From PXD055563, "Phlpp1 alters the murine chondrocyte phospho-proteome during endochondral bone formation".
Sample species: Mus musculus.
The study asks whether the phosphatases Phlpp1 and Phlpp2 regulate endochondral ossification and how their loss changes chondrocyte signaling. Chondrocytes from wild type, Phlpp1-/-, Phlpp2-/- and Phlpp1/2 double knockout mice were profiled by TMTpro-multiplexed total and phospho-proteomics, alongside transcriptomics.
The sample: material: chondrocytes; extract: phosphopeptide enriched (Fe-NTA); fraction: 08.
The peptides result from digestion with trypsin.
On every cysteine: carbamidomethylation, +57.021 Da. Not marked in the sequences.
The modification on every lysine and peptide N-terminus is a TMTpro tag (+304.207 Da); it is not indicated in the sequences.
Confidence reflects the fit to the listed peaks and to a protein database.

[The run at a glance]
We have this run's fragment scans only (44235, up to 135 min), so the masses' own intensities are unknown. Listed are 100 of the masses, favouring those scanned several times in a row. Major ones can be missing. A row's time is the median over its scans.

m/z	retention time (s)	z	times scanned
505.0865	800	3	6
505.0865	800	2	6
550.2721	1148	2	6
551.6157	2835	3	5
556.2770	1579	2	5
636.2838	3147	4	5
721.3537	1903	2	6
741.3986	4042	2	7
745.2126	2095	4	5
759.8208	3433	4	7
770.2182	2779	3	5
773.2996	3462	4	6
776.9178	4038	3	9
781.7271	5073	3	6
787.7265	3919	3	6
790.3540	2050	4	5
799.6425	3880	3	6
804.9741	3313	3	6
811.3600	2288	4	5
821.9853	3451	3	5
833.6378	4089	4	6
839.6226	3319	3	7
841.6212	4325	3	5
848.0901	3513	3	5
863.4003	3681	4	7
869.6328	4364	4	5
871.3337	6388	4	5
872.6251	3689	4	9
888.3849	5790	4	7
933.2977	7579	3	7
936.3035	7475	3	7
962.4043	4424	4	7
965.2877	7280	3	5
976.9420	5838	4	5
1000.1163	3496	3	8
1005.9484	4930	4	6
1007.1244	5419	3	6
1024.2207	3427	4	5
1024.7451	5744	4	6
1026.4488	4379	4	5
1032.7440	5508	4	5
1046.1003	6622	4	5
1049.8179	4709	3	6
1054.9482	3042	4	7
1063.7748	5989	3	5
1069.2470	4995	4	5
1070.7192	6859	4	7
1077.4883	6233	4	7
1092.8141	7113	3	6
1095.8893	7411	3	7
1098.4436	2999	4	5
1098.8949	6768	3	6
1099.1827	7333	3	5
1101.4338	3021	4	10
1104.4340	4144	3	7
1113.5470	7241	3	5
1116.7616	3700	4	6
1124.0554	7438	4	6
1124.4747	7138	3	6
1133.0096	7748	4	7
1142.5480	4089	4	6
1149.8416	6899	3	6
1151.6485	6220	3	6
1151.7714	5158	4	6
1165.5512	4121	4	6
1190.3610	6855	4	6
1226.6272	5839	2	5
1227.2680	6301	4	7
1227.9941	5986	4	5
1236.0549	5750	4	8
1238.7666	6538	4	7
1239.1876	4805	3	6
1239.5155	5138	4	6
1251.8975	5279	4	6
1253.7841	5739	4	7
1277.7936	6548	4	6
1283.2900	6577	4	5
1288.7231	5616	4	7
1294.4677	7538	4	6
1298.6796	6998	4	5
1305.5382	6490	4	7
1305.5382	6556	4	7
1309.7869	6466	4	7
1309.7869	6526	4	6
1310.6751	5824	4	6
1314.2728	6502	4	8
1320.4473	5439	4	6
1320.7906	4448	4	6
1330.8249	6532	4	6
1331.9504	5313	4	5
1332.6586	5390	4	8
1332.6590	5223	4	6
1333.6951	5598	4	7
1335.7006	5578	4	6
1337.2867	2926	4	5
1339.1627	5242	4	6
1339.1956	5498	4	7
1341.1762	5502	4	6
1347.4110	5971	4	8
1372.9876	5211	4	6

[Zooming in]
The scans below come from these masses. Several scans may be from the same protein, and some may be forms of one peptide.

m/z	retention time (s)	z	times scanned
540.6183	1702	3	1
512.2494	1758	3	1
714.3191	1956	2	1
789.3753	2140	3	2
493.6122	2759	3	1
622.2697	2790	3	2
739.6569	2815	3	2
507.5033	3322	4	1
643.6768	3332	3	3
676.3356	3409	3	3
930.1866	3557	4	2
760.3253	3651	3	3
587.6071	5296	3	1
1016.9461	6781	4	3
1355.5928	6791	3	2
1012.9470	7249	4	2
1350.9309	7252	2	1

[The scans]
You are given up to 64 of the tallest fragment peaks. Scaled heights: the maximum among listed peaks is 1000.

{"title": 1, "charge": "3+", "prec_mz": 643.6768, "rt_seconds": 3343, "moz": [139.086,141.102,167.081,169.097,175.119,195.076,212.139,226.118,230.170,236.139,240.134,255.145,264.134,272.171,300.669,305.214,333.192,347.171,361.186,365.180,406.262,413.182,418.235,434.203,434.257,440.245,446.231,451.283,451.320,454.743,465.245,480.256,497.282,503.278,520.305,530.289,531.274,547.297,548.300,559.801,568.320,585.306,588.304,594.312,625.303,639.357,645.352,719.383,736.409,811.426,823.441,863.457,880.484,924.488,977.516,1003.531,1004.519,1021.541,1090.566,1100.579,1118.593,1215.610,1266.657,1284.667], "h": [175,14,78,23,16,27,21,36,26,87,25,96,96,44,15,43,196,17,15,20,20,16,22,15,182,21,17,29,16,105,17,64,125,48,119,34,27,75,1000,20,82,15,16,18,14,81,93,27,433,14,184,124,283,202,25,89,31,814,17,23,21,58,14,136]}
Interpreted peaks:
* 175.119 = y1
* 272.171 = y2
* 497.282 = y4
* 568.320 = y5
* 639.357 = y6
* 736.409 = y7
* 823.441 = y8
* 924.488 = y9
* 1021.541 = y10
* 1118.593 = y11
* 559.801 = y11^2+
* 594.312 = y12^2+
* 1284.667 = y13
* 434.257 = b1
* 548.300 = b2
* 645.352 = b3
* 811.426 = b5
* 255.145 = y2-NH3
* 480.256 = y4-NH3
* 719.383 = y7-NH3
* 1003.531 = y10-H2O
* 1004.519 = y10-NH3
* 1100.579 = y11-H2O
* 585.306 = y12-H2O^2+
* 1266.657 = y13-H2O
* 530.289 = b2-H2O
* 531.274 = b2-NH3
* 406.262 = a1
* 520.305 = a2
* 139.086 = int(PS(-18.01)-CO)
* 141.102 = int(PA-CO)
* 167.081 = int(PS(-18.01))
* 169.097 = int(PA)
* 226.118 = int(PQ)
* 240.134 = int(PAA)
* 264.134 = int(PPS(-18.01))
* 361.186 = int(PPS(-18.01)P)
* 365.180 = int(S(-18.01)PPT)
* 465.245 = int(PAAPQ)
* 305.214 = cleaved tag
Proposed sequence: ENPPS(-18.01)PPTSPAAPQPR, probable, 90%
From: Swi5-dependent recombination DNA repair protein 1 homolog (Sfr1, Q8BP27)

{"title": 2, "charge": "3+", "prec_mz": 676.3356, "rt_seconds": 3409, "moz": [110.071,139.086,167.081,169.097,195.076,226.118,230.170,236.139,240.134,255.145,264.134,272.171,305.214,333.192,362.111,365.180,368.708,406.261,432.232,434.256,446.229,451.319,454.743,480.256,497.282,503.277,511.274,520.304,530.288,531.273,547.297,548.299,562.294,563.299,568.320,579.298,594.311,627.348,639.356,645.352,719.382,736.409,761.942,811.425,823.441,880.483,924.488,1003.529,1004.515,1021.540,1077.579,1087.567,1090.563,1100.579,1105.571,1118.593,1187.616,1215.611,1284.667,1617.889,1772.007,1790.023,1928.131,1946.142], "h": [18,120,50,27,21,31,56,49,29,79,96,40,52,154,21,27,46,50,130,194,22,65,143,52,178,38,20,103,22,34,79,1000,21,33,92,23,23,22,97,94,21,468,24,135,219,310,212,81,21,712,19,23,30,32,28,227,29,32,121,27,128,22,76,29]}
Relative to scan 1, this peptide measures about 97.98 Da heavier. Recurring here: that scan's y4, y5, y6, y7, y8, y9, y10 and y11.
Interpreted peaks:
* 272.171 = y2
* 497.282 = y4
* 568.320 = y5
* 639.356 = y6
* 736.409 = y7
* 368.708 = y7^2+
* 823.441 = y8
* 924.488 = y9
* 1021.540 = y10
* 511.274 = y10^2+
* 1118.593 = y11
* 434.256 = b1
* 548.299 = b2
* 645.352 = b3
* 255.145 = y2-NH3
* 480.256 = y4-NH3
* 719.382 = y7-NH3
* 1003.529 = y10-H2O
* 1004.515 = y10-NH3
* 1100.579 = y11-H2O
* 1187.616 = y12-H3PO4
* 594.311 = y12-H3PO4^2+
* 1284.667 = y13-H3PO4
* 530.288 = b2-H2O
* 531.273 = b2-NH3
* 811.425 = b5-H3PO4
* 406.261 = a1
* 520.304 = a2
* 169.097 = int(PA)
* 226.118 = int(PQ)
* 240.134 = int(PAA)
* 362.111 = int(PPS(+79.97))
* 562.294 = int(PAAPQP)
* 305.214 = cleaved tag
Proposed sequence: ENPPS(+79.97)PPTSPAAPQPR, confident, 99%
From: Swi5-dependent recombination DNA repair protein 1 homolog (Sfr1, Q8BP27)

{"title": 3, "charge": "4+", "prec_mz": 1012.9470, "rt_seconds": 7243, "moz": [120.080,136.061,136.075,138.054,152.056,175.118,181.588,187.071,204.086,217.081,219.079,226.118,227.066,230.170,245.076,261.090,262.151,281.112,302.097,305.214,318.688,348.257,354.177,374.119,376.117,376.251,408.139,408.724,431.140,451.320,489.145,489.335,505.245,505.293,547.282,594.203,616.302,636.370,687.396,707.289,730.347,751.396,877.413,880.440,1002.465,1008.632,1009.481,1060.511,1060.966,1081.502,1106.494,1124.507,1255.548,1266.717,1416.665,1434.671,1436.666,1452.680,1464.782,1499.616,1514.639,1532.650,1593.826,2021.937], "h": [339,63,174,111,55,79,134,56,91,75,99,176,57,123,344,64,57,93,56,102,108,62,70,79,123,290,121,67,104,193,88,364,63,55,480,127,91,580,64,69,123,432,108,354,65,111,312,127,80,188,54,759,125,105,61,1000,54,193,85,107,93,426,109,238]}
Interpreted peaks:
* 175.118 = y1
* 262.151 = y2
* 547.282 = y5
* 1532.650 = y13
* 376.251 = b1
* 489.335 = b2
* 636.370 = b3
* 751.396 = b4
* 880.440 = b5
* 1009.481 = b6
* 1124.507 = b7
* 1255.548 = b8
* 1499.616 = b10
* 616.302 = y6-H3PO4
* 730.347 = y7-H3PO4
* 877.413 = y8-H3PO4
* 1081.502 = y10-H3PO4
* 1434.671 = y13-H3PO4
* 1514.639 = y13-H2O
* 687.396 = b4-CH4SO
* 1060.511 = b7-CH4SO
* 1106.494 = b7-H2O
* 348.257 = a1
* 187.071 = int(DA)
* 217.081 = int(DE-CO)
* 226.118 = int(PQ)
* 227.066 = int(DE-H2O)
* 245.076 = int(DE)
* 261.090 = int(ME)
* 302.097 = int(DAD)
* 354.177 = int(PQQ)
* 374.119 = int(DEE)
* 376.117 = int(EDM)
* 408.139 = int(DEY)
* 431.140 = int(DADE)
* 489.145 = int(DEED)
* 120.080 = immonium F
* 136.075 = immonium Y
* 305.214 = cleaved tag
Proposed sequence: ALM(+15.99)DEEDMEDVVDADEYLIPQQGFFNS(+79.97)PSTSR, confident, 99%
From: Epidermal growth factor receptor (Egfr, Q01279)

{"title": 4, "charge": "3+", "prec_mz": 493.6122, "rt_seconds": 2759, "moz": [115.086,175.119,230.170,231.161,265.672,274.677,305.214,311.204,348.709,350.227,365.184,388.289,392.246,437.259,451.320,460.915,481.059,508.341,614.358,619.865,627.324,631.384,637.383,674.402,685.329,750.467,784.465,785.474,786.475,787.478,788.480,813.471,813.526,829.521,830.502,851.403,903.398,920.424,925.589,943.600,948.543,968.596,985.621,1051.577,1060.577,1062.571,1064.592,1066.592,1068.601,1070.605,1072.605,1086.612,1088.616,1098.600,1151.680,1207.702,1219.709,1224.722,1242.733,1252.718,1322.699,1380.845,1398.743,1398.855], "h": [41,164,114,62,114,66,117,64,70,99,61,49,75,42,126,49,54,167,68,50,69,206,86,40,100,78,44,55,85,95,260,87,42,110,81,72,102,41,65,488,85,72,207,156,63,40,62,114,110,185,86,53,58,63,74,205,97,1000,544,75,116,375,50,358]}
Interpreted peaks:
* 451.320 = y1
* 508.341 = y2
* 637.383 = y3
* 750.467 = y4
* 392.246 = b1
* 274.677 = b2^2+
* 365.184 = b3^2+
* 265.672 = b2-H2O^2+
* 631.384 = b3-H3PO4
* 437.259 = b5-H3PO4^2+
* 305.214 = cleaved tag
Proposed sequence: SRT(+79.97)LEGK, probable, 85% or S(+79.97)RTLEGK, unlikely, 5%
Positional isomers that this scan does not fully resolve.
From: Negative elongation factor E (Nelfe, P19426)

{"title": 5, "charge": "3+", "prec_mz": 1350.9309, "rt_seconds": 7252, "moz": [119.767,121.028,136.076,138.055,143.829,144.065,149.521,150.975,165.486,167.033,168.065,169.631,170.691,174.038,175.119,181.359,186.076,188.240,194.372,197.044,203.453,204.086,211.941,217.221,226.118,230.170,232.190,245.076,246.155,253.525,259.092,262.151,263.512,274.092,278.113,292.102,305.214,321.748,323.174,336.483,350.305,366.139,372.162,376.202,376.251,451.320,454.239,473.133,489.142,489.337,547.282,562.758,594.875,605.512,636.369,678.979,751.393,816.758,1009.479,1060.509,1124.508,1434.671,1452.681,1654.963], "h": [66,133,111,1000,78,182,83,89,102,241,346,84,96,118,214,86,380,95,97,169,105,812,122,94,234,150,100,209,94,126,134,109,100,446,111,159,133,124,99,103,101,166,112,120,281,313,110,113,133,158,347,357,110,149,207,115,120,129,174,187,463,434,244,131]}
Interpreted peaks:
* 175.119 = y1
* 262.151 = y2
* 547.282 = y5
* 376.251 = b1
* 489.337 = b2
* 636.369 = b3
* 751.393 = b4
* 1009.479 = b6
* 1124.508 = b7
* 1434.671 = y13-H3PO4
* 1060.509 = b7-CH4SO
* 489.142 = int(DEED)
* 136.076 = immonium Y
* 305.214 = cleaved tag
Proposed sequence: ALM(+15.99)DEEDMEDVVDADEYLIPQQGFFNS(+79.97)PSTSR selected as M+2, probable, 85%
From: Epidermal growth factor receptor (Egfr, Q01279)

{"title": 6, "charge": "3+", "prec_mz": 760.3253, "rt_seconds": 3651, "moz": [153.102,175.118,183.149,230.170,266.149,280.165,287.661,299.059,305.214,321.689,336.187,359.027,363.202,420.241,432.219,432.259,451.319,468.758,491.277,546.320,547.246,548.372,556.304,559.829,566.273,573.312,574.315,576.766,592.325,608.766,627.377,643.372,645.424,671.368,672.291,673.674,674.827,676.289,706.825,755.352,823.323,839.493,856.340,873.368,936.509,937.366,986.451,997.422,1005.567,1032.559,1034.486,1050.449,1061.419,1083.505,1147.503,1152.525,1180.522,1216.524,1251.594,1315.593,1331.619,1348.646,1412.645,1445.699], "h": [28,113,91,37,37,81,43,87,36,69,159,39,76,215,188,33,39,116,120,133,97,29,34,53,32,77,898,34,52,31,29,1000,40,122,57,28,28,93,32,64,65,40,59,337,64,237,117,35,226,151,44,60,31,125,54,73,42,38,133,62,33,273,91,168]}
Interpreted peaks:
* 175.118 = y1
* 432.219 = y3
* 547.246 = y4
* 676.289 = y5
* 823.323 = y6
* 937.366 = y7
* 1050.449 = y8
* 1147.503 = y9
* 420.241 = b1
* 491.277 = b2
* 672.291 = b3
* 873.368 = y7-CH4SO
* 986.451 = y8-CH4SO
* 1083.505 = y9-CH4SO
* 1216.524 = y10-H3PO4
* 608.766 = y10-H3PO4^2+
* 1315.593 = y11-H3PO4
* 1412.645 = y12-H3PO4
* 706.825 = y12-H3PO4^2+
* 755.352 = y13-H3PO4^2+
* 574.315 = b3-H3PO4
* 671.368 = b4-H3PO4
* 1034.486 = b7-H3PO4
* 305.214 = cleaved tag
Proposed sequence: DAT(+79.97)PPVS(+79.97)PINM(+15.99)EDQER, confident, 99%
From: Transcription factor JunB (Junb, P09450)

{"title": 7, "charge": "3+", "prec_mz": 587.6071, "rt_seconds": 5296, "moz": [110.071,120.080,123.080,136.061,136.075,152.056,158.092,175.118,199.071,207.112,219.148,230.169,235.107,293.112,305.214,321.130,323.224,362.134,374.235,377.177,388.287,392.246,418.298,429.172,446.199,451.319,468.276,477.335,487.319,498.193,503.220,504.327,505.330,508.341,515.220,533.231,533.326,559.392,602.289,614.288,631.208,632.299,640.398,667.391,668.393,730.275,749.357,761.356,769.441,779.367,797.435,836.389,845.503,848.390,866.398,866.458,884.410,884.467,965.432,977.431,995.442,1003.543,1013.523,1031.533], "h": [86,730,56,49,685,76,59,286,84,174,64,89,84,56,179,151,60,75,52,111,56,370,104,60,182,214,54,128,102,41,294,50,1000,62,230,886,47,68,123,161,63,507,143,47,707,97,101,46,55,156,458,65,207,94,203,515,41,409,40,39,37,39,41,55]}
Interpreted peaks:
* 175.118 = y1
* 377.177 = y3
* 631.208 = y5
* 730.275 = y6
* 392.246 = b1
* 505.330 = b2
* 668.393 = b3
* 797.435 = b4
* 884.467 = b5
* 1031.533 = b6
* 158.092 = y1-NH3
* 446.199 = y4-H3PO4
* 533.231 = y5-H3PO4
* 632.299 = y6-H3PO4
* 779.367 = y7-H3PO4
* 866.398 = y8-H3PO4
* 995.442 = y9-H3PO4
* 487.319 = b2-H2O
* 866.458 = b5-H2O
* 1013.523 = b6-H2O
* 477.335 = a2
* 640.398 = a3
* 769.441 = a4
* 1003.543 = a6
* 207.112 = int(SF-CO)
* 235.107 = int(SF)
* 293.112 = int(YE)
* 120.080 = immonium F
* 136.075 = immonium Y
* 305.214 = cleaved tag
Proposed sequence: SLYESFVSS(+79.97)SDR, probable, 85% or SLYESFVSSS(+79.97)DR, unlikely, 5%
Positional isomers that this scan does not fully resolve.
From: Negative elongation factor E (Nelfe, P19426)

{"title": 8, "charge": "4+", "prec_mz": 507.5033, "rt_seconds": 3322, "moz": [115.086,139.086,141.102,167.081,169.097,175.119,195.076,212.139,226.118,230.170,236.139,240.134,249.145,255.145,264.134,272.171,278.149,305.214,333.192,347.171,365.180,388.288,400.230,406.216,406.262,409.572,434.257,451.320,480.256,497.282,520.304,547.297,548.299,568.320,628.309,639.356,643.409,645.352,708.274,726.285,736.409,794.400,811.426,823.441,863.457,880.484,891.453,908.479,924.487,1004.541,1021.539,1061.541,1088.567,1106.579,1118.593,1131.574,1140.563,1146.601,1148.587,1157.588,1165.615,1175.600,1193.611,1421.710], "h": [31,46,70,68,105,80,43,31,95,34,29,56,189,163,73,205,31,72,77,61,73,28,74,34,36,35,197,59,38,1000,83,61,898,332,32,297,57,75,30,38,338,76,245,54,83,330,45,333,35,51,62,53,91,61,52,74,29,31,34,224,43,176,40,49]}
Same neutral mass as scan 2, at another charge. Recurring here: that scan's y4, y5, y6, y7, y8, y9, y10 and y11.
Interpreted peaks:
* 175.119 = y1
* 272.171 = y2
* 400.230 = y3
* 497.282 = y4
* 249.145 = y4^2+
* 568.320 = y5
* 639.356 = y6
* 736.409 = y7
* 823.441 = y8
* 924.487 = y9
* 1021.539 = y10
* 1118.593 = y11
* 434.257 = b1
* 548.299 = b2
* 645.352 = b3
* 255.145 = y2-NH3
* 480.256 = y4-NH3
* 811.426 = b5-H3PO4
* 908.479 = b6-H3PO4
* 1106.579 = b8-H3PO4
* 1193.611 = b9-H3PO4
* 406.262 = a1
* 520.304 = a2
* 141.102 = int(PA-CO)
* 169.097 = int(PA)
* 226.118 = int(PQ)
* 240.134 = int(PAA)
* 305.214 = cleaved tag
Proposed sequence: ENPPS(+79.97)PPTSPAAPQPR, confident, 99%
From: Swi5-dependent recombination DNA repair protein 1 homolog (Sfr1, Q8BP27)

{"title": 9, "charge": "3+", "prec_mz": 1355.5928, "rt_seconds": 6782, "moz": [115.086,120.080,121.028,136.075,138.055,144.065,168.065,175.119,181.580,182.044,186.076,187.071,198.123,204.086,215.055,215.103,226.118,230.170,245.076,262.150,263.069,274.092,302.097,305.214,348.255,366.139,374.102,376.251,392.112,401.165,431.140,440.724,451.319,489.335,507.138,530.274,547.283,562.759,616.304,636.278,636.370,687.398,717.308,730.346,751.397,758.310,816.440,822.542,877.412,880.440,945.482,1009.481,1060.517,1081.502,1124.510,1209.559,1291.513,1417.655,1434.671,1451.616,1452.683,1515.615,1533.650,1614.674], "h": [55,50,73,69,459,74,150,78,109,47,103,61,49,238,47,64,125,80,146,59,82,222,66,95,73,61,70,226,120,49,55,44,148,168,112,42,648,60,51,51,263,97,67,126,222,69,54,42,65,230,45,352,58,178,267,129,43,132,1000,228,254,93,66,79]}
Against scan 3, the neutral mass is about 16.00 Da heavier. Recurring here: that scan's b3, b4, b5, b6, b7, y1, y2 and y5. Moved by the same mass: that scan's b10 to 1515.615.
Interpreted peaks:
* 175.119 = y1
* 262.150 = y2
* 547.283 = y5
* 376.251 = b1
* 489.335 = b2
* 636.370 = b3
* 751.397 = b4
* 880.440 = b5
* 1009.481 = b6
* 1124.510 = b7
* 1515.615 = b10
* 1614.674 = b11
* 616.304 = y6-H3PO4
* 730.346 = y7-H3PO4
* 877.412 = y8-H3PO4
* 1081.502 = y10-H3PO4
* 1209.559 = y11-H3PO4
* 1434.671 = y13-H3PO4
* 758.310 = y13-NH3^2+
* 687.398 = b4-CH4SO
* 816.440 = b5-CH4SO
* 945.482 = b6-CH4SO
* 1060.517 = b7-CH4SO
* 1451.616 = b10-CH4SO
* 348.255 = a1
* 187.071 = int(DA)
* 198.123 = int(PQ-CO)
* 215.103 = int(DV)
* 226.118 = int(PQ)
* 245.076 = int(DE)
* 263.069 = int(M(+15.99)D)
* 302.097 = int(DAD)
* 374.102 = int(M(+15.99)DE-H2O)
* 392.112 = int(M(+15.99)DE)
* 401.165 = int(VDAD)
* 431.140 = int(DADE)
* 507.138 = int(DM(+15.99)ED)
* 120.080 = immonium F
* 136.075 = immonium Y
* 305.214 = cleaved tag
Proposed sequence: ALM(+15.99)DEEDM(+15.99)EDVVDADEYLIPQQGFFNS(+79.97)PSTSR, confident, 99%
From: Epidermal growth factor receptor (Egfr, Q01279)

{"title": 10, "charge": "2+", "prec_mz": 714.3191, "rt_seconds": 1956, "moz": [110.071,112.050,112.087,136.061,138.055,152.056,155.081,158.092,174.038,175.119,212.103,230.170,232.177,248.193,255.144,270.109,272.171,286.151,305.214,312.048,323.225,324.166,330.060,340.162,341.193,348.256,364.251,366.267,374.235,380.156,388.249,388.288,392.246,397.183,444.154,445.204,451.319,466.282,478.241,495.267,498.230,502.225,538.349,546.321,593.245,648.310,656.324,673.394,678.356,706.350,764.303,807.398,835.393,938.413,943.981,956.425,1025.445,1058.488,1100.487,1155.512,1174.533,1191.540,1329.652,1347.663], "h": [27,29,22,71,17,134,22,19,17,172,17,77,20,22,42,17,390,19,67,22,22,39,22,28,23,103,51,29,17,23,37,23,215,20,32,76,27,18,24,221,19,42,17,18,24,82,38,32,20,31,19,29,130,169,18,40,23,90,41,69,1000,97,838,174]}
Interpreted peaks:
* 175.119 = y1
* 272.171 = y2
* 593.245 = y5
* 392.246 = b1
* 546.321 = b3
* 706.350 = b4
* 835.393 = b5
* 158.092 = y1-NH3
* 255.144 = y2-NH3
* 341.193 = y3-H3PO4
* 495.267 = y5-H3PO4
* 938.413 = y9-H3PO4
* 1058.488 = b8-H3PO4
* 364.251 = a1
* 678.356 = a4
* 807.398 = a5
* 444.154 = int(PGCE)
* 112.087 = immonium R-NH3
* 305.214 = cleaved tag
Proposed sequence: SPGCEPGS(+79.97)PR, confident, 99%
From: Zinc finger protein 768 (Znf768, Q8R0T2)

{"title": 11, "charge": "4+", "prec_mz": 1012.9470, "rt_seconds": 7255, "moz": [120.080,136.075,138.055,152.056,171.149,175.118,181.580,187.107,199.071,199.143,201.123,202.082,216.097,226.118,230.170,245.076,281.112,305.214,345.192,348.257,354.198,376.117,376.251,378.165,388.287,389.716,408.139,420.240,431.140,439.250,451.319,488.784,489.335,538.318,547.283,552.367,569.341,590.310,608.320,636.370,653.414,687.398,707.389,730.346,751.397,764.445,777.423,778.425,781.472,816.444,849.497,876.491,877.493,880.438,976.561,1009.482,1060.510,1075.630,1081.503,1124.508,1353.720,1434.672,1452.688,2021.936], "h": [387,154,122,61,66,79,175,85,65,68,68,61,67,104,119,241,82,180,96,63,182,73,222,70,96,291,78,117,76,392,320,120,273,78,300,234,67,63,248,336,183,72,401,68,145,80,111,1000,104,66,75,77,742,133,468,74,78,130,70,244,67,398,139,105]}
The same precursor as scan 3 and at about the same time. The peaks in common include scan 3's b2, b3, b4, b5, b6, b7, y1 and y5.
Interpreted peaks:
* 175.118 = y1
* 547.283 = y5
* 376.251 = b1
* 489.335 = b2
* 636.370 = b3
* 751.397 = b4
* 880.438 = b5
* 1009.482 = b6
* 1124.508 = b7
* 730.346 = y7-H3PO4
* 1081.503 = y10-H3PO4
* 1434.672 = y13-H3PO4
* 687.398 = b4-CH4SO
* 816.444 = b5-CH4SO
* 1060.510 = b7-CH4SO
* 348.257 = a1
* 376.117 = int(EDM)
* 408.139 = int(DEY)
* 431.140 = int(DADE)
* 120.080 = immonium F
* 136.075 = immonium Y
* 305.214 = cleaved tag
Proposed sequence: ALM(+15.99)DEEDMEDVVDADEYLIPQQGFFNS(+79.97)PSTSR, probable, 90%
From: Epidermal growth factor receptor (Egfr, Q01279)
Likely interfering peptide: DSTVAVVVYDITNVNSFQQTTK [z=3] - y1 451.319, y2 552.367, b3 608.320, y3 653.414, b4 707.389, b5 778.425, y4 781.472, b6 877.493, b7 976.561, b8 1075.630, b10 1353.720

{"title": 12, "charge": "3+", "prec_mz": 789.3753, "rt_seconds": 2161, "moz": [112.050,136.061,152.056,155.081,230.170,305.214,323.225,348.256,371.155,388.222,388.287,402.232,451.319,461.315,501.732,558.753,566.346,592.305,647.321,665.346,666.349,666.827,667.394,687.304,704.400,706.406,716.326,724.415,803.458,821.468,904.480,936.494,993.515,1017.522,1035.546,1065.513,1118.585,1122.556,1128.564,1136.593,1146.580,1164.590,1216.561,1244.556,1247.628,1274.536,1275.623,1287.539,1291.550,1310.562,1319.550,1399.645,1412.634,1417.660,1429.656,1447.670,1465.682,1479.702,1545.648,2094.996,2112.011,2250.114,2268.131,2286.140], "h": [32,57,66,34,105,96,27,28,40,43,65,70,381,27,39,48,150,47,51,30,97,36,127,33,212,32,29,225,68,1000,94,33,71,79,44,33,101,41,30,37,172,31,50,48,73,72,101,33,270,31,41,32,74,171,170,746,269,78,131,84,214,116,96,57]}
Interpreted peaks:
* 451.319 = y1
* 566.346 = y2
* 667.394 = y3
* 724.415 = y4
* 821.468 = y5
* 936.494 = y6
* 993.515 = y7
* 1122.556 = y8
* 461.315 = b1
* 501.732 = b6^2+
* 558.753 = b7^2+
* 1244.556 = b8
* 687.304 = b9^2+
* 1545.648 = b11
* 706.406 = y4-H2O
* 803.458 = y5-H2O
* 402.232 = y5-H2O^2+
* 704.400 = b4-H3PO4
* 388.222 = b5-H3PO4^2+
* 904.480 = b6-H3PO4
* 1146.580 = b8-H3PO4
* 1275.623 = b9-H3PO4
* 666.827 = b10-H3PO4^2+
* 1447.670 = b11-H3PO4
* 1216.561 = a8
* 155.081 = int(PG)
* 371.155 = int(DPGT)
* 305.214 = cleaved tag
Proposed sequence: RSSS(+79.97)AENQEGDPGTDK, possible, 50% or RSS(+79.97)SAENQEGDPGTDK, unlikely, 25% or RS(+79.97)SSAENQEGDPGTDK, unlikely, 20%
Positional isomers that this scan does not fully resolve.
From: Histone-lysine N-methyltransferase NSD2 (Nsd2, Q8BVE8)

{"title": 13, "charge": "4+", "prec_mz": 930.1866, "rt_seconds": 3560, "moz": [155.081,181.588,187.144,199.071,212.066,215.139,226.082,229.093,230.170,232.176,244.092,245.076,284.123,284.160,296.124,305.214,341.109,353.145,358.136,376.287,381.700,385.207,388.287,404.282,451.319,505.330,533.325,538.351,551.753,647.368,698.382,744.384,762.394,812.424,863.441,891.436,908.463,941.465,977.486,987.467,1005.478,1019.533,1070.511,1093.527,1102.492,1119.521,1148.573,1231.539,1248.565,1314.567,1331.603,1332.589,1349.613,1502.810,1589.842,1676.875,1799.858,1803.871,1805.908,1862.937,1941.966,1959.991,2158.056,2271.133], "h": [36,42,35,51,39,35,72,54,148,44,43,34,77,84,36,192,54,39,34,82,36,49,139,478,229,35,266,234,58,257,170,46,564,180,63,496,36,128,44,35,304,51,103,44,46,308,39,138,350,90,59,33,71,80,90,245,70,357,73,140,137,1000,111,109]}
Interpreted peaks:
* 451.319 = y1
* 538.351 = y2
* 698.382 = y3
* 812.424 = y4
* 941.465 = y5
* 1070.511 = y6
* 1502.810 = y7
* 1589.842 = y8
* 1676.875 = y9
* 1805.908 = y10
* 1862.937 = y11
* 1959.991 = y12
* 404.282 = b1
* 533.325 = b2
* 647.368 = b3
* 762.394 = b4
* 891.436 = b5
* 1005.478 = b6
* 1119.521 = b7
* 1248.565 = b8
* 1349.613 = b9
* 1941.966 = y12-H2O
* 2158.056 = y14-H3PO4
* 2271.133 = y15-H3PO4
* 744.384 = b4-H2O
* 987.467 = b6-H2O
* 1102.492 = b7-NH3
* 1231.539 = b8-NH3
* 1331.603 = b9-H2O
* 1332.589 = b9-NH3
* 376.287 = a1
* 505.330 = a2
* 863.441 = a5
* 977.486 = a6
* 155.081 = int(PG)
* 187.144 = int(TL-CO)
* 215.139 = int(TL)
* 226.082 = int(EN-H2O)
* 229.093 = int(NN)
* 244.092 = int(EN)
* 245.076 = int(DE)
* 284.123 = int(EPG)
* 358.136 = int(ENN)
* 305.214 = cleaved tag
Proposed sequence: VENDENNETLS(+79.97)EPGESSKEENCSK, confident, 99%
From: Swi5-dependent recombination DNA repair protein 1 homolog (Sfr1, Q8BP27)

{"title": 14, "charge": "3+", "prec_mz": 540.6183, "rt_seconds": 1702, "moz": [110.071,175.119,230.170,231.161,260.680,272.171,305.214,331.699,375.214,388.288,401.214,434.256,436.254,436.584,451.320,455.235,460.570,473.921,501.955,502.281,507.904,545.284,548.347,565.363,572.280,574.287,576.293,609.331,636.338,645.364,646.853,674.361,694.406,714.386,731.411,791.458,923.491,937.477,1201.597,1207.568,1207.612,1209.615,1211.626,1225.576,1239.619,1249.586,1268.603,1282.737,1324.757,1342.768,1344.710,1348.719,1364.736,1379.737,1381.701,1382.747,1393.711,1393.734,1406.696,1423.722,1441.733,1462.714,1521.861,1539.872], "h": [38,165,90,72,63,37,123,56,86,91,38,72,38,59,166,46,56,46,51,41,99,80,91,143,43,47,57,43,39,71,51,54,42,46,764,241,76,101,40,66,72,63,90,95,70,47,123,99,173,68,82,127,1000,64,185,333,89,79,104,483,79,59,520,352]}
Interpreted peaks:
* 451.320 = y1
* 565.363 = y2
* 694.406 = y3
* 791.458 = y4
* 231.161 = b1^2+
* 548.347 = b2
* 331.699 = b3^2+
* 645.364 = b3-NH3
* 731.411 = b4-H3PO4
* 305.214 = cleaved tag
Proposed sequence: RSNS(+79.97)PENK, confident, 99%
From: WW domain-containing adapter protein with coiled-coil (Wac, Q924H7)

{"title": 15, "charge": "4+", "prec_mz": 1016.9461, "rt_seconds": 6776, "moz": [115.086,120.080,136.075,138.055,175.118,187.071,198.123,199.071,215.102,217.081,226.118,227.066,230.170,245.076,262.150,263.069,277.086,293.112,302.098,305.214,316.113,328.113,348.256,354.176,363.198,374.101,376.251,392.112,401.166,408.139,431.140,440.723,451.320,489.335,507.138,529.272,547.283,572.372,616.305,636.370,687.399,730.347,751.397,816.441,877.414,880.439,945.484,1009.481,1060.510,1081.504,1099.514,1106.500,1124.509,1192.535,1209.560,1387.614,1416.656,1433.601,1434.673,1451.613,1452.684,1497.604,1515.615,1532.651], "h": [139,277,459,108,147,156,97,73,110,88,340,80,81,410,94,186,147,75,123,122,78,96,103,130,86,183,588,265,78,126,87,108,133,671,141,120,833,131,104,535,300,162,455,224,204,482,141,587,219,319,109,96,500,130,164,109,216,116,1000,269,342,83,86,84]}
Same neutral mass as scan 9, at another charge and at about the same time. The peaks in common include scan 9's b4, b5, b6, b7, b10, y1, y2 and y5.
Interpreted peaks:
* 175.118 = y1
* 262.150 = y2
* 363.198 = y3
* 547.283 = y5
* 1532.651 = y13
* 376.251 = b1
* 489.335 = b2
* 636.370 = b3
* 751.397 = b4
* 880.439 = b5
* 1009.481 = b6
* 1124.509 = b7
* 1515.615 = b10
* 529.272 = y5-H2O
* 616.305 = y6-H3PO4
* 730.347 = y7-H3PO4
* 877.414 = y8-H3PO4
* 1081.504 = y10-H3PO4
* 1209.560 = y11-H3PO4
* 1434.673 = y13-H3PO4
* 572.372 = b3-CH4SO
* 687.399 = b4-CH4SO
* 816.441 = b5-CH4SO
* 945.484 = b6-CH4SO
* 1060.510 = b7-CH4SO
* 1106.500 = b7-H2O
* 1451.613 = b10-CH4SO
* 1497.604 = b10-H2O
* 348.256 = a1
* 187.071 = int(DA)
* 198.123 = int(PQ-CO)
* 215.102 = int(DV)
* 217.081 = int(DE-CO)
* 226.118 = int(PQ)
* 227.066 = int(DE-H2O)
* 245.076 = int(DE)
* 263.069 = int(M(+15.99)D)
* 277.086 = int(M(+15.99)E)
* 293.112 = int(EY)
* 302.098 = int(DAD)
* 316.113 = int(ADE)
* 354.176 = int(PQQ)
* 374.101 = int(M(+15.99)DE-H2O)
* 392.112 = int(M(+15.99)DE)
* 401.166 = int(VDAD)
* 408.139 = int(DEY)
* 431.140 = int(DADE)
* 507.138 = int(DM(+15.99)ED)
* 120.080 = immonium F
* 136.075 = immonium Y
* 305.214 = cleaved tag
Proposed sequence: ALM(+15.99)DEEDM(+15.99)EDVVDADEYLIPQQGFFNS(+79.97)PSTSR, confident, 98%
From: Epidermal growth factor receptor (Egfr, Q01279)

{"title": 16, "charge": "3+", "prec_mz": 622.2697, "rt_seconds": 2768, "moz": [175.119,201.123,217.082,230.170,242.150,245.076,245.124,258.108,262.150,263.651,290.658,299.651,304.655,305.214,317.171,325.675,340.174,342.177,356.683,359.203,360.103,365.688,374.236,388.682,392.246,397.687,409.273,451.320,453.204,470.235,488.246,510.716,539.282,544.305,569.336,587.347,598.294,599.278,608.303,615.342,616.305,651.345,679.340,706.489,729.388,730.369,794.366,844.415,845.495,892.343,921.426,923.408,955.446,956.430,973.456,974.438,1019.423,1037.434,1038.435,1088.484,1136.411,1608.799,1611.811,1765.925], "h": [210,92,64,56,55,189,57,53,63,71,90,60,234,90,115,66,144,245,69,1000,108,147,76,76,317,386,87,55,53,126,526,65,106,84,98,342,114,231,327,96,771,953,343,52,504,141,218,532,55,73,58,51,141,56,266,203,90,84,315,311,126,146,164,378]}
Interpreted peaks:
* 175.119 = y1
* 262.150 = y2
* 359.203 = y3
* 488.246 = y4
* 616.305 = y5
* 729.388 = y6
* 844.415 = y7
* 973.456 = y8
* 1088.484 = y9
* 392.246 = b1
* 539.282 = b2
* 892.343 = b5
* 1136.411 = b7
* 245.124 = y2-NH3
* 342.177 = y3-NH3
* 470.235 = y4-H2O
* 598.294 = y5-H2O
* 599.278 = y5-NH3
* 299.651 = y5-H2O^2+
* 356.683 = y6-NH3^2+
* 955.446 = y8-H2O
* 956.430 = y8-NH3
* 608.303 = b3-H3PO4
* 679.340 = b4-H3PO4
* 794.366 = b5-H3PO4
* 923.408 = b6-H3PO4
* 1038.435 = b7-H3PO4
* 217.082 = int(DE-CO)
* 242.150 = int(LQ)
* 245.076 = int(DE)
* 258.108 = int(QE)
* 360.103 = int(DED)
* 305.214 = cleaved tag
Proposed sequence: SM(+15.99)S(+79.97)ADEDLQEPSR, confident, 98%
From: Negative elongation factor E (Nelfe, P19426)

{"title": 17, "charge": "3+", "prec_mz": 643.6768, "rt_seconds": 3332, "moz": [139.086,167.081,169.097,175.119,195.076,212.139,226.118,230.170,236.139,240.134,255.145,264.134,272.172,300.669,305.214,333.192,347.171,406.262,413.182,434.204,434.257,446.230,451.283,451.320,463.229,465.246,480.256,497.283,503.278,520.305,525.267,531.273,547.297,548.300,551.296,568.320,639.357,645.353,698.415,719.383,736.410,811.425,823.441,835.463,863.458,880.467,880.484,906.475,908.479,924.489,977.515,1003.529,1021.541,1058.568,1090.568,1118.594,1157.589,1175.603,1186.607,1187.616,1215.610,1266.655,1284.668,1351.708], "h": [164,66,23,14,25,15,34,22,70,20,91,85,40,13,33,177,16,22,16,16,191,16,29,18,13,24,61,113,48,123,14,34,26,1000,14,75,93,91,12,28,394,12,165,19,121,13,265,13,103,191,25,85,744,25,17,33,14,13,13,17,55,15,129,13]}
The same precursor as scan 1 and at about the same time. Shared peaks include that scan's y5, y6, y7, y8, y9, y10, y11 and y13.
Interpreted peaks:
* 175.119 = y1
* 272.172 = y2
* 497.283 = y4
* 568.320 = y5
* 639.357 = y6
* 736.410 = y7
* 823.441 = y8
* 924.489 = y9
* 1021.541 = y10
* 1118.594 = y11
* 1187.616 = y12
* 1284.668 = y13
* 434.257 = b1
* 548.300 = b2
* 645.353 = b3
* 811.425 = b5
* 908.479 = b6
* 255.145 = y2-NH3
* 480.256 = y4-NH3
* 551.296 = y5-NH3
* 719.383 = y7-NH3
* 906.475 = y9-H2O
* 1003.529 = y10-H2O
* 1266.655 = y13-H2O
* 531.273 = b2-NH3
* 1175.603 = b9-H2O
* 406.262 = a1
* 520.305 = a2
* 880.484 = a6
* 139.086 = int(PS(-18.01)-CO)
* 167.081 = int(PS(-18.01))
* 169.097 = int(PA)
* 226.118 = int(PQ)
* 240.134 = int(PAA)
* 264.134 = int(PPS(-18.01))
* 465.246 = int(PAAPQ)
* 525.267 = int(PTSPAA)
* 305.214 = cleaved tag
Proposed sequence: ENPPS(-18.01)PPTSPAAPQPR, probable, 90%
From: Swi5-dependent recombination DNA repair protein 1 homolog (Sfr1, Q8BP27)

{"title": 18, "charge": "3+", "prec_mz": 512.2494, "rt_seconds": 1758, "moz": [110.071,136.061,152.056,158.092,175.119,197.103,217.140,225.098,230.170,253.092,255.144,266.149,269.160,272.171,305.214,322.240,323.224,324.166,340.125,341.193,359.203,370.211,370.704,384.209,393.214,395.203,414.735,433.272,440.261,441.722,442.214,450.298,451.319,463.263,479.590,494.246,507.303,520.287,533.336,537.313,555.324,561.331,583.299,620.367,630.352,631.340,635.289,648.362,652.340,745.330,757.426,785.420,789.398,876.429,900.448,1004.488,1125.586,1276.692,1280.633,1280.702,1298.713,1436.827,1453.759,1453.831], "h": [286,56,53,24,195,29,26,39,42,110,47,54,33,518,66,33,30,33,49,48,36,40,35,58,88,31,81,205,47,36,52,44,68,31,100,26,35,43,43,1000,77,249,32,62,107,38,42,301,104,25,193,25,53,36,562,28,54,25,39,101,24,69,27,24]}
Interpreted peaks:
* 175.119 = y1
* 272.171 = y2
* 635.289 = y5
* 433.272 = b1
* 561.331 = b2
* 648.362 = b3
* 785.420 = b4
* 393.214 = b4^2+
* 900.448 = b5
* 158.092 = y1-NH3
* 255.144 = y2-NH3
* 341.193 = y3-H3PO4
* 440.261 = y4-H3PO4
* 537.313 = y5-H3PO4
* 269.160 = y5-H3PO4^2+
* 652.340 = y6-H3PO4
* 789.398 = y7-H3PO4
* 395.203 = y7-H3PO4^2+
* 876.429 = y8-H3PO4
* 1004.488 = y9-H3PO4
* 630.352 = b3-H2O
* 631.340 = b3-NH3
* 384.209 = b4-H2O^2+
* 441.722 = b5-H2O^2+
* 442.214 = b5-NH3^2+
* 583.299 = b8-H3PO4^2+
* 533.336 = a2
* 620.367 = a3
* 757.426 = a4
* 479.590 = prec-H3PO4^3+
* 197.103 = int(SH-CO)
* 225.098 = int(SH)
* 253.092 = int(HD)
* 340.125 = int(SHD)
* 110.071 = immonium H
* 305.214 = cleaved tag
Proposed sequence: QQSHDPVS(+79.97)PR, confident, 99%
From: WW domain-containing adapter protein with coiled-coil (Wac, Q924H7)

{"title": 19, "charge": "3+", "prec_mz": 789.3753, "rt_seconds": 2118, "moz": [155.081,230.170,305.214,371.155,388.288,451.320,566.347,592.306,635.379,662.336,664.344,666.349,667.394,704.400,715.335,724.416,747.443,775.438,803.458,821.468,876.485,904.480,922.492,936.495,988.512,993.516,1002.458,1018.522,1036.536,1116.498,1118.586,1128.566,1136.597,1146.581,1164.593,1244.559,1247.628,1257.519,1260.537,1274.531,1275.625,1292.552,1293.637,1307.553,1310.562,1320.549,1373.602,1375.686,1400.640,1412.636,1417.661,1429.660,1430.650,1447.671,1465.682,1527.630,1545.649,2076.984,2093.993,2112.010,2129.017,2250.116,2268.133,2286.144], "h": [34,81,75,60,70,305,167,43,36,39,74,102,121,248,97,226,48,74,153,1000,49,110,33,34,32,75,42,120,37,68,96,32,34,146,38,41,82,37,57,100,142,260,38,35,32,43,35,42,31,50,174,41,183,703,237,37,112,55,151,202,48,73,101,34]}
Interpreted peaks:
* 451.320 = y1
* 566.347 = y2
* 667.394 = y3
* 724.416 = y4
* 821.468 = y5
* 936.495 = y6
* 993.516 = y7
* 635.379 = b3
* 1002.458 = b6
* 1116.498 = b7
* 1244.559 = b8
* 1373.602 = b9
* 1545.649 = b11
* 803.458 = y5-H2O
* 704.400 = b4-H3PO4
* 775.438 = b5-H3PO4
* 904.480 = b6-H3PO4
* 1018.522 = b7-H3PO4
* 1146.581 = b8-H3PO4
* 1275.625 = b9-H3PO4
* 1447.671 = b11-H3PO4
* 1527.630 = b11-H2O
* 155.081 = int(PG)
* 371.155 = int(DPGT)
* 305.214 = cleaved tag
Proposed sequence: RSSS(+79.97)AENQEGDPGTDK, probable, 90%
From: Histone-lysine N-methyltransferase NSD2 (Nsd2, Q8BVE8)

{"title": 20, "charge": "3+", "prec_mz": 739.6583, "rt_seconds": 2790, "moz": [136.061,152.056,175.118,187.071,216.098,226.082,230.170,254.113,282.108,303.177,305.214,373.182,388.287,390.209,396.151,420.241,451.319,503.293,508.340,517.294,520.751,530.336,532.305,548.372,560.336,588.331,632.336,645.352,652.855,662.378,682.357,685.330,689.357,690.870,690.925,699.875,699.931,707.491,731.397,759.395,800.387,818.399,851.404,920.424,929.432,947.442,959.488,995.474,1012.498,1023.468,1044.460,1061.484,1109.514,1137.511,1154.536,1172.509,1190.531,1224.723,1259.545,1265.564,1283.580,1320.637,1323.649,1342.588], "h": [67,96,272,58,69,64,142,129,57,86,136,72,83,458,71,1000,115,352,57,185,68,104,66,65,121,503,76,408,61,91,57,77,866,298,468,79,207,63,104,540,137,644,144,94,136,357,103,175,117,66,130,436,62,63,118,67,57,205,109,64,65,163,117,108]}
Interpreted peaks:
* 175.118 = y1
* 303.177 = y2
* 390.209 = y3
* 503.293 = y4
* 632.336 = y5
* 689.357 = y6
* 818.399 = y7
* 947.442 = y8
* 1061.484 = y9
* 1190.531 = y10
* 420.241 = b1
* 517.294 = b2
* 588.331 = b3
* 645.352 = b4
* 759.395 = b5
* 373.182 = y3-NH3
* 800.387 = y7-H2O
* 929.432 = y8-H2O
* 1044.460 = y9-NH3
* 1172.509 = y10-H2O
* 1259.545 = y11-H3PO4
* 560.336 = a3
* 731.397 = a5
* 187.071 = int(EG)
* 216.098 = int(NT)
* 305.214 = cleaved tag
Proposed sequence: DPAGNTS(+79.97)ENEEGEISQR, likely, 80% or DPAGNT(+79.97)SENEEGEISQR, unlikely, 20%
Positional isomers that this scan does not fully resolve.
From: Zinc finger protein 768 (Znf768, Q8R0T2)

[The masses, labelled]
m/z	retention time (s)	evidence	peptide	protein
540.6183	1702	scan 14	RSNS(+79.97)PENK	Wac
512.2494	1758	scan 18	QQSHDPVS(+79.97)PR	Wac
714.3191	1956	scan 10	SPGCEPGS(+79.97)PR	Znf768
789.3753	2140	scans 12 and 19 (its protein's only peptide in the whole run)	RSSS(+79.97)AENQEGDPGTDK	Nsd2 (rests on one peptide)
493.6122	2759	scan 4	SRT(+79.97)LEGK (site uncertain)	Nelfe
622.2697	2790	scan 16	SM(+15.99)S(+79.97)ADEDLQEPSR	Nelfe
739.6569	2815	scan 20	DPAGNTS(+79.97)ENEEGEISQR (site uncertain)	Znf768
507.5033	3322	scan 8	ENPPS(+79.97)PPTSPAAPQPR	Sfr1
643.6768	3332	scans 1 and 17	ENPPS(-18.01)PPTSPAAPQPR	Sfr1
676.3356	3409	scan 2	ENPPS(+79.97)PPTSPAAPQPR	Sfr1
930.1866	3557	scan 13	VENDENNETLS(+79.97)EPGESSKEENCSK	Sfr1
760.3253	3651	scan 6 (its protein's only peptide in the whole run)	DAT(+79.97)PPVS(+79.97)PINM(+15.99)EDQER	Junb (rests on one peptide)
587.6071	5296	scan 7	SLYESFVSS(+79.97)SDR (site uncertain)	Nelfe
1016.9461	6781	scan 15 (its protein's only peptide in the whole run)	ALM(+15.99)DEEDM(+15.99)EDVVDADEYLIPQQGFFNS(+79.97)PSTSR	Egfr (rests on one peptide)
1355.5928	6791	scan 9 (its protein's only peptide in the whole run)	ALM(+15.99)DEEDM(+15.99)EDVVDADEYLIPQQGFFNS(+79.97)PSTSR	Egfr (rests on one peptide)
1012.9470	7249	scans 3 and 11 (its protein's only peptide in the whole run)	ALM(+15.99)DEEDMEDVVDADEYLIPQQGFFNS(+79.97)PSTSR	Egfr (rests on one peptide)
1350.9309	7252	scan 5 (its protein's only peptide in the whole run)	ALM(+15.99)DEEDMEDVVDADEYLIPQQGFFNS(+79.97)PSTSR selected as M+2	Egfr (rests on one peptide)

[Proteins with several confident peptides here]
- Scans 1, 2, 8, 13 and 17: 2 peptides of Swi5-dependent recombination DNA repair protein 1 homolog (Sfr1, Q8BP27). These scans cover residues 63-78 and 153-176 of its 319 residues.
- Scans 4, 7 and 16: 3 peptides of Negative elongation factor E (Nelfe, P19426). These scans cover residues 89-95, 113-125 and 131-142 of its 375 residues.
- Scans 10 and 20: 2 peptides of Zinc finger protein 768 (Znf768, Q8R0T2). These scans cover residues 30-46 and 135-144 of its 568 residues.
- Scans 14 and 18: 2 peptides of WW domain-containing adapter protein with coiled-coil (Wac, Q924H7). These scans cover residues 61-68 and 504-513 of its 646 residues.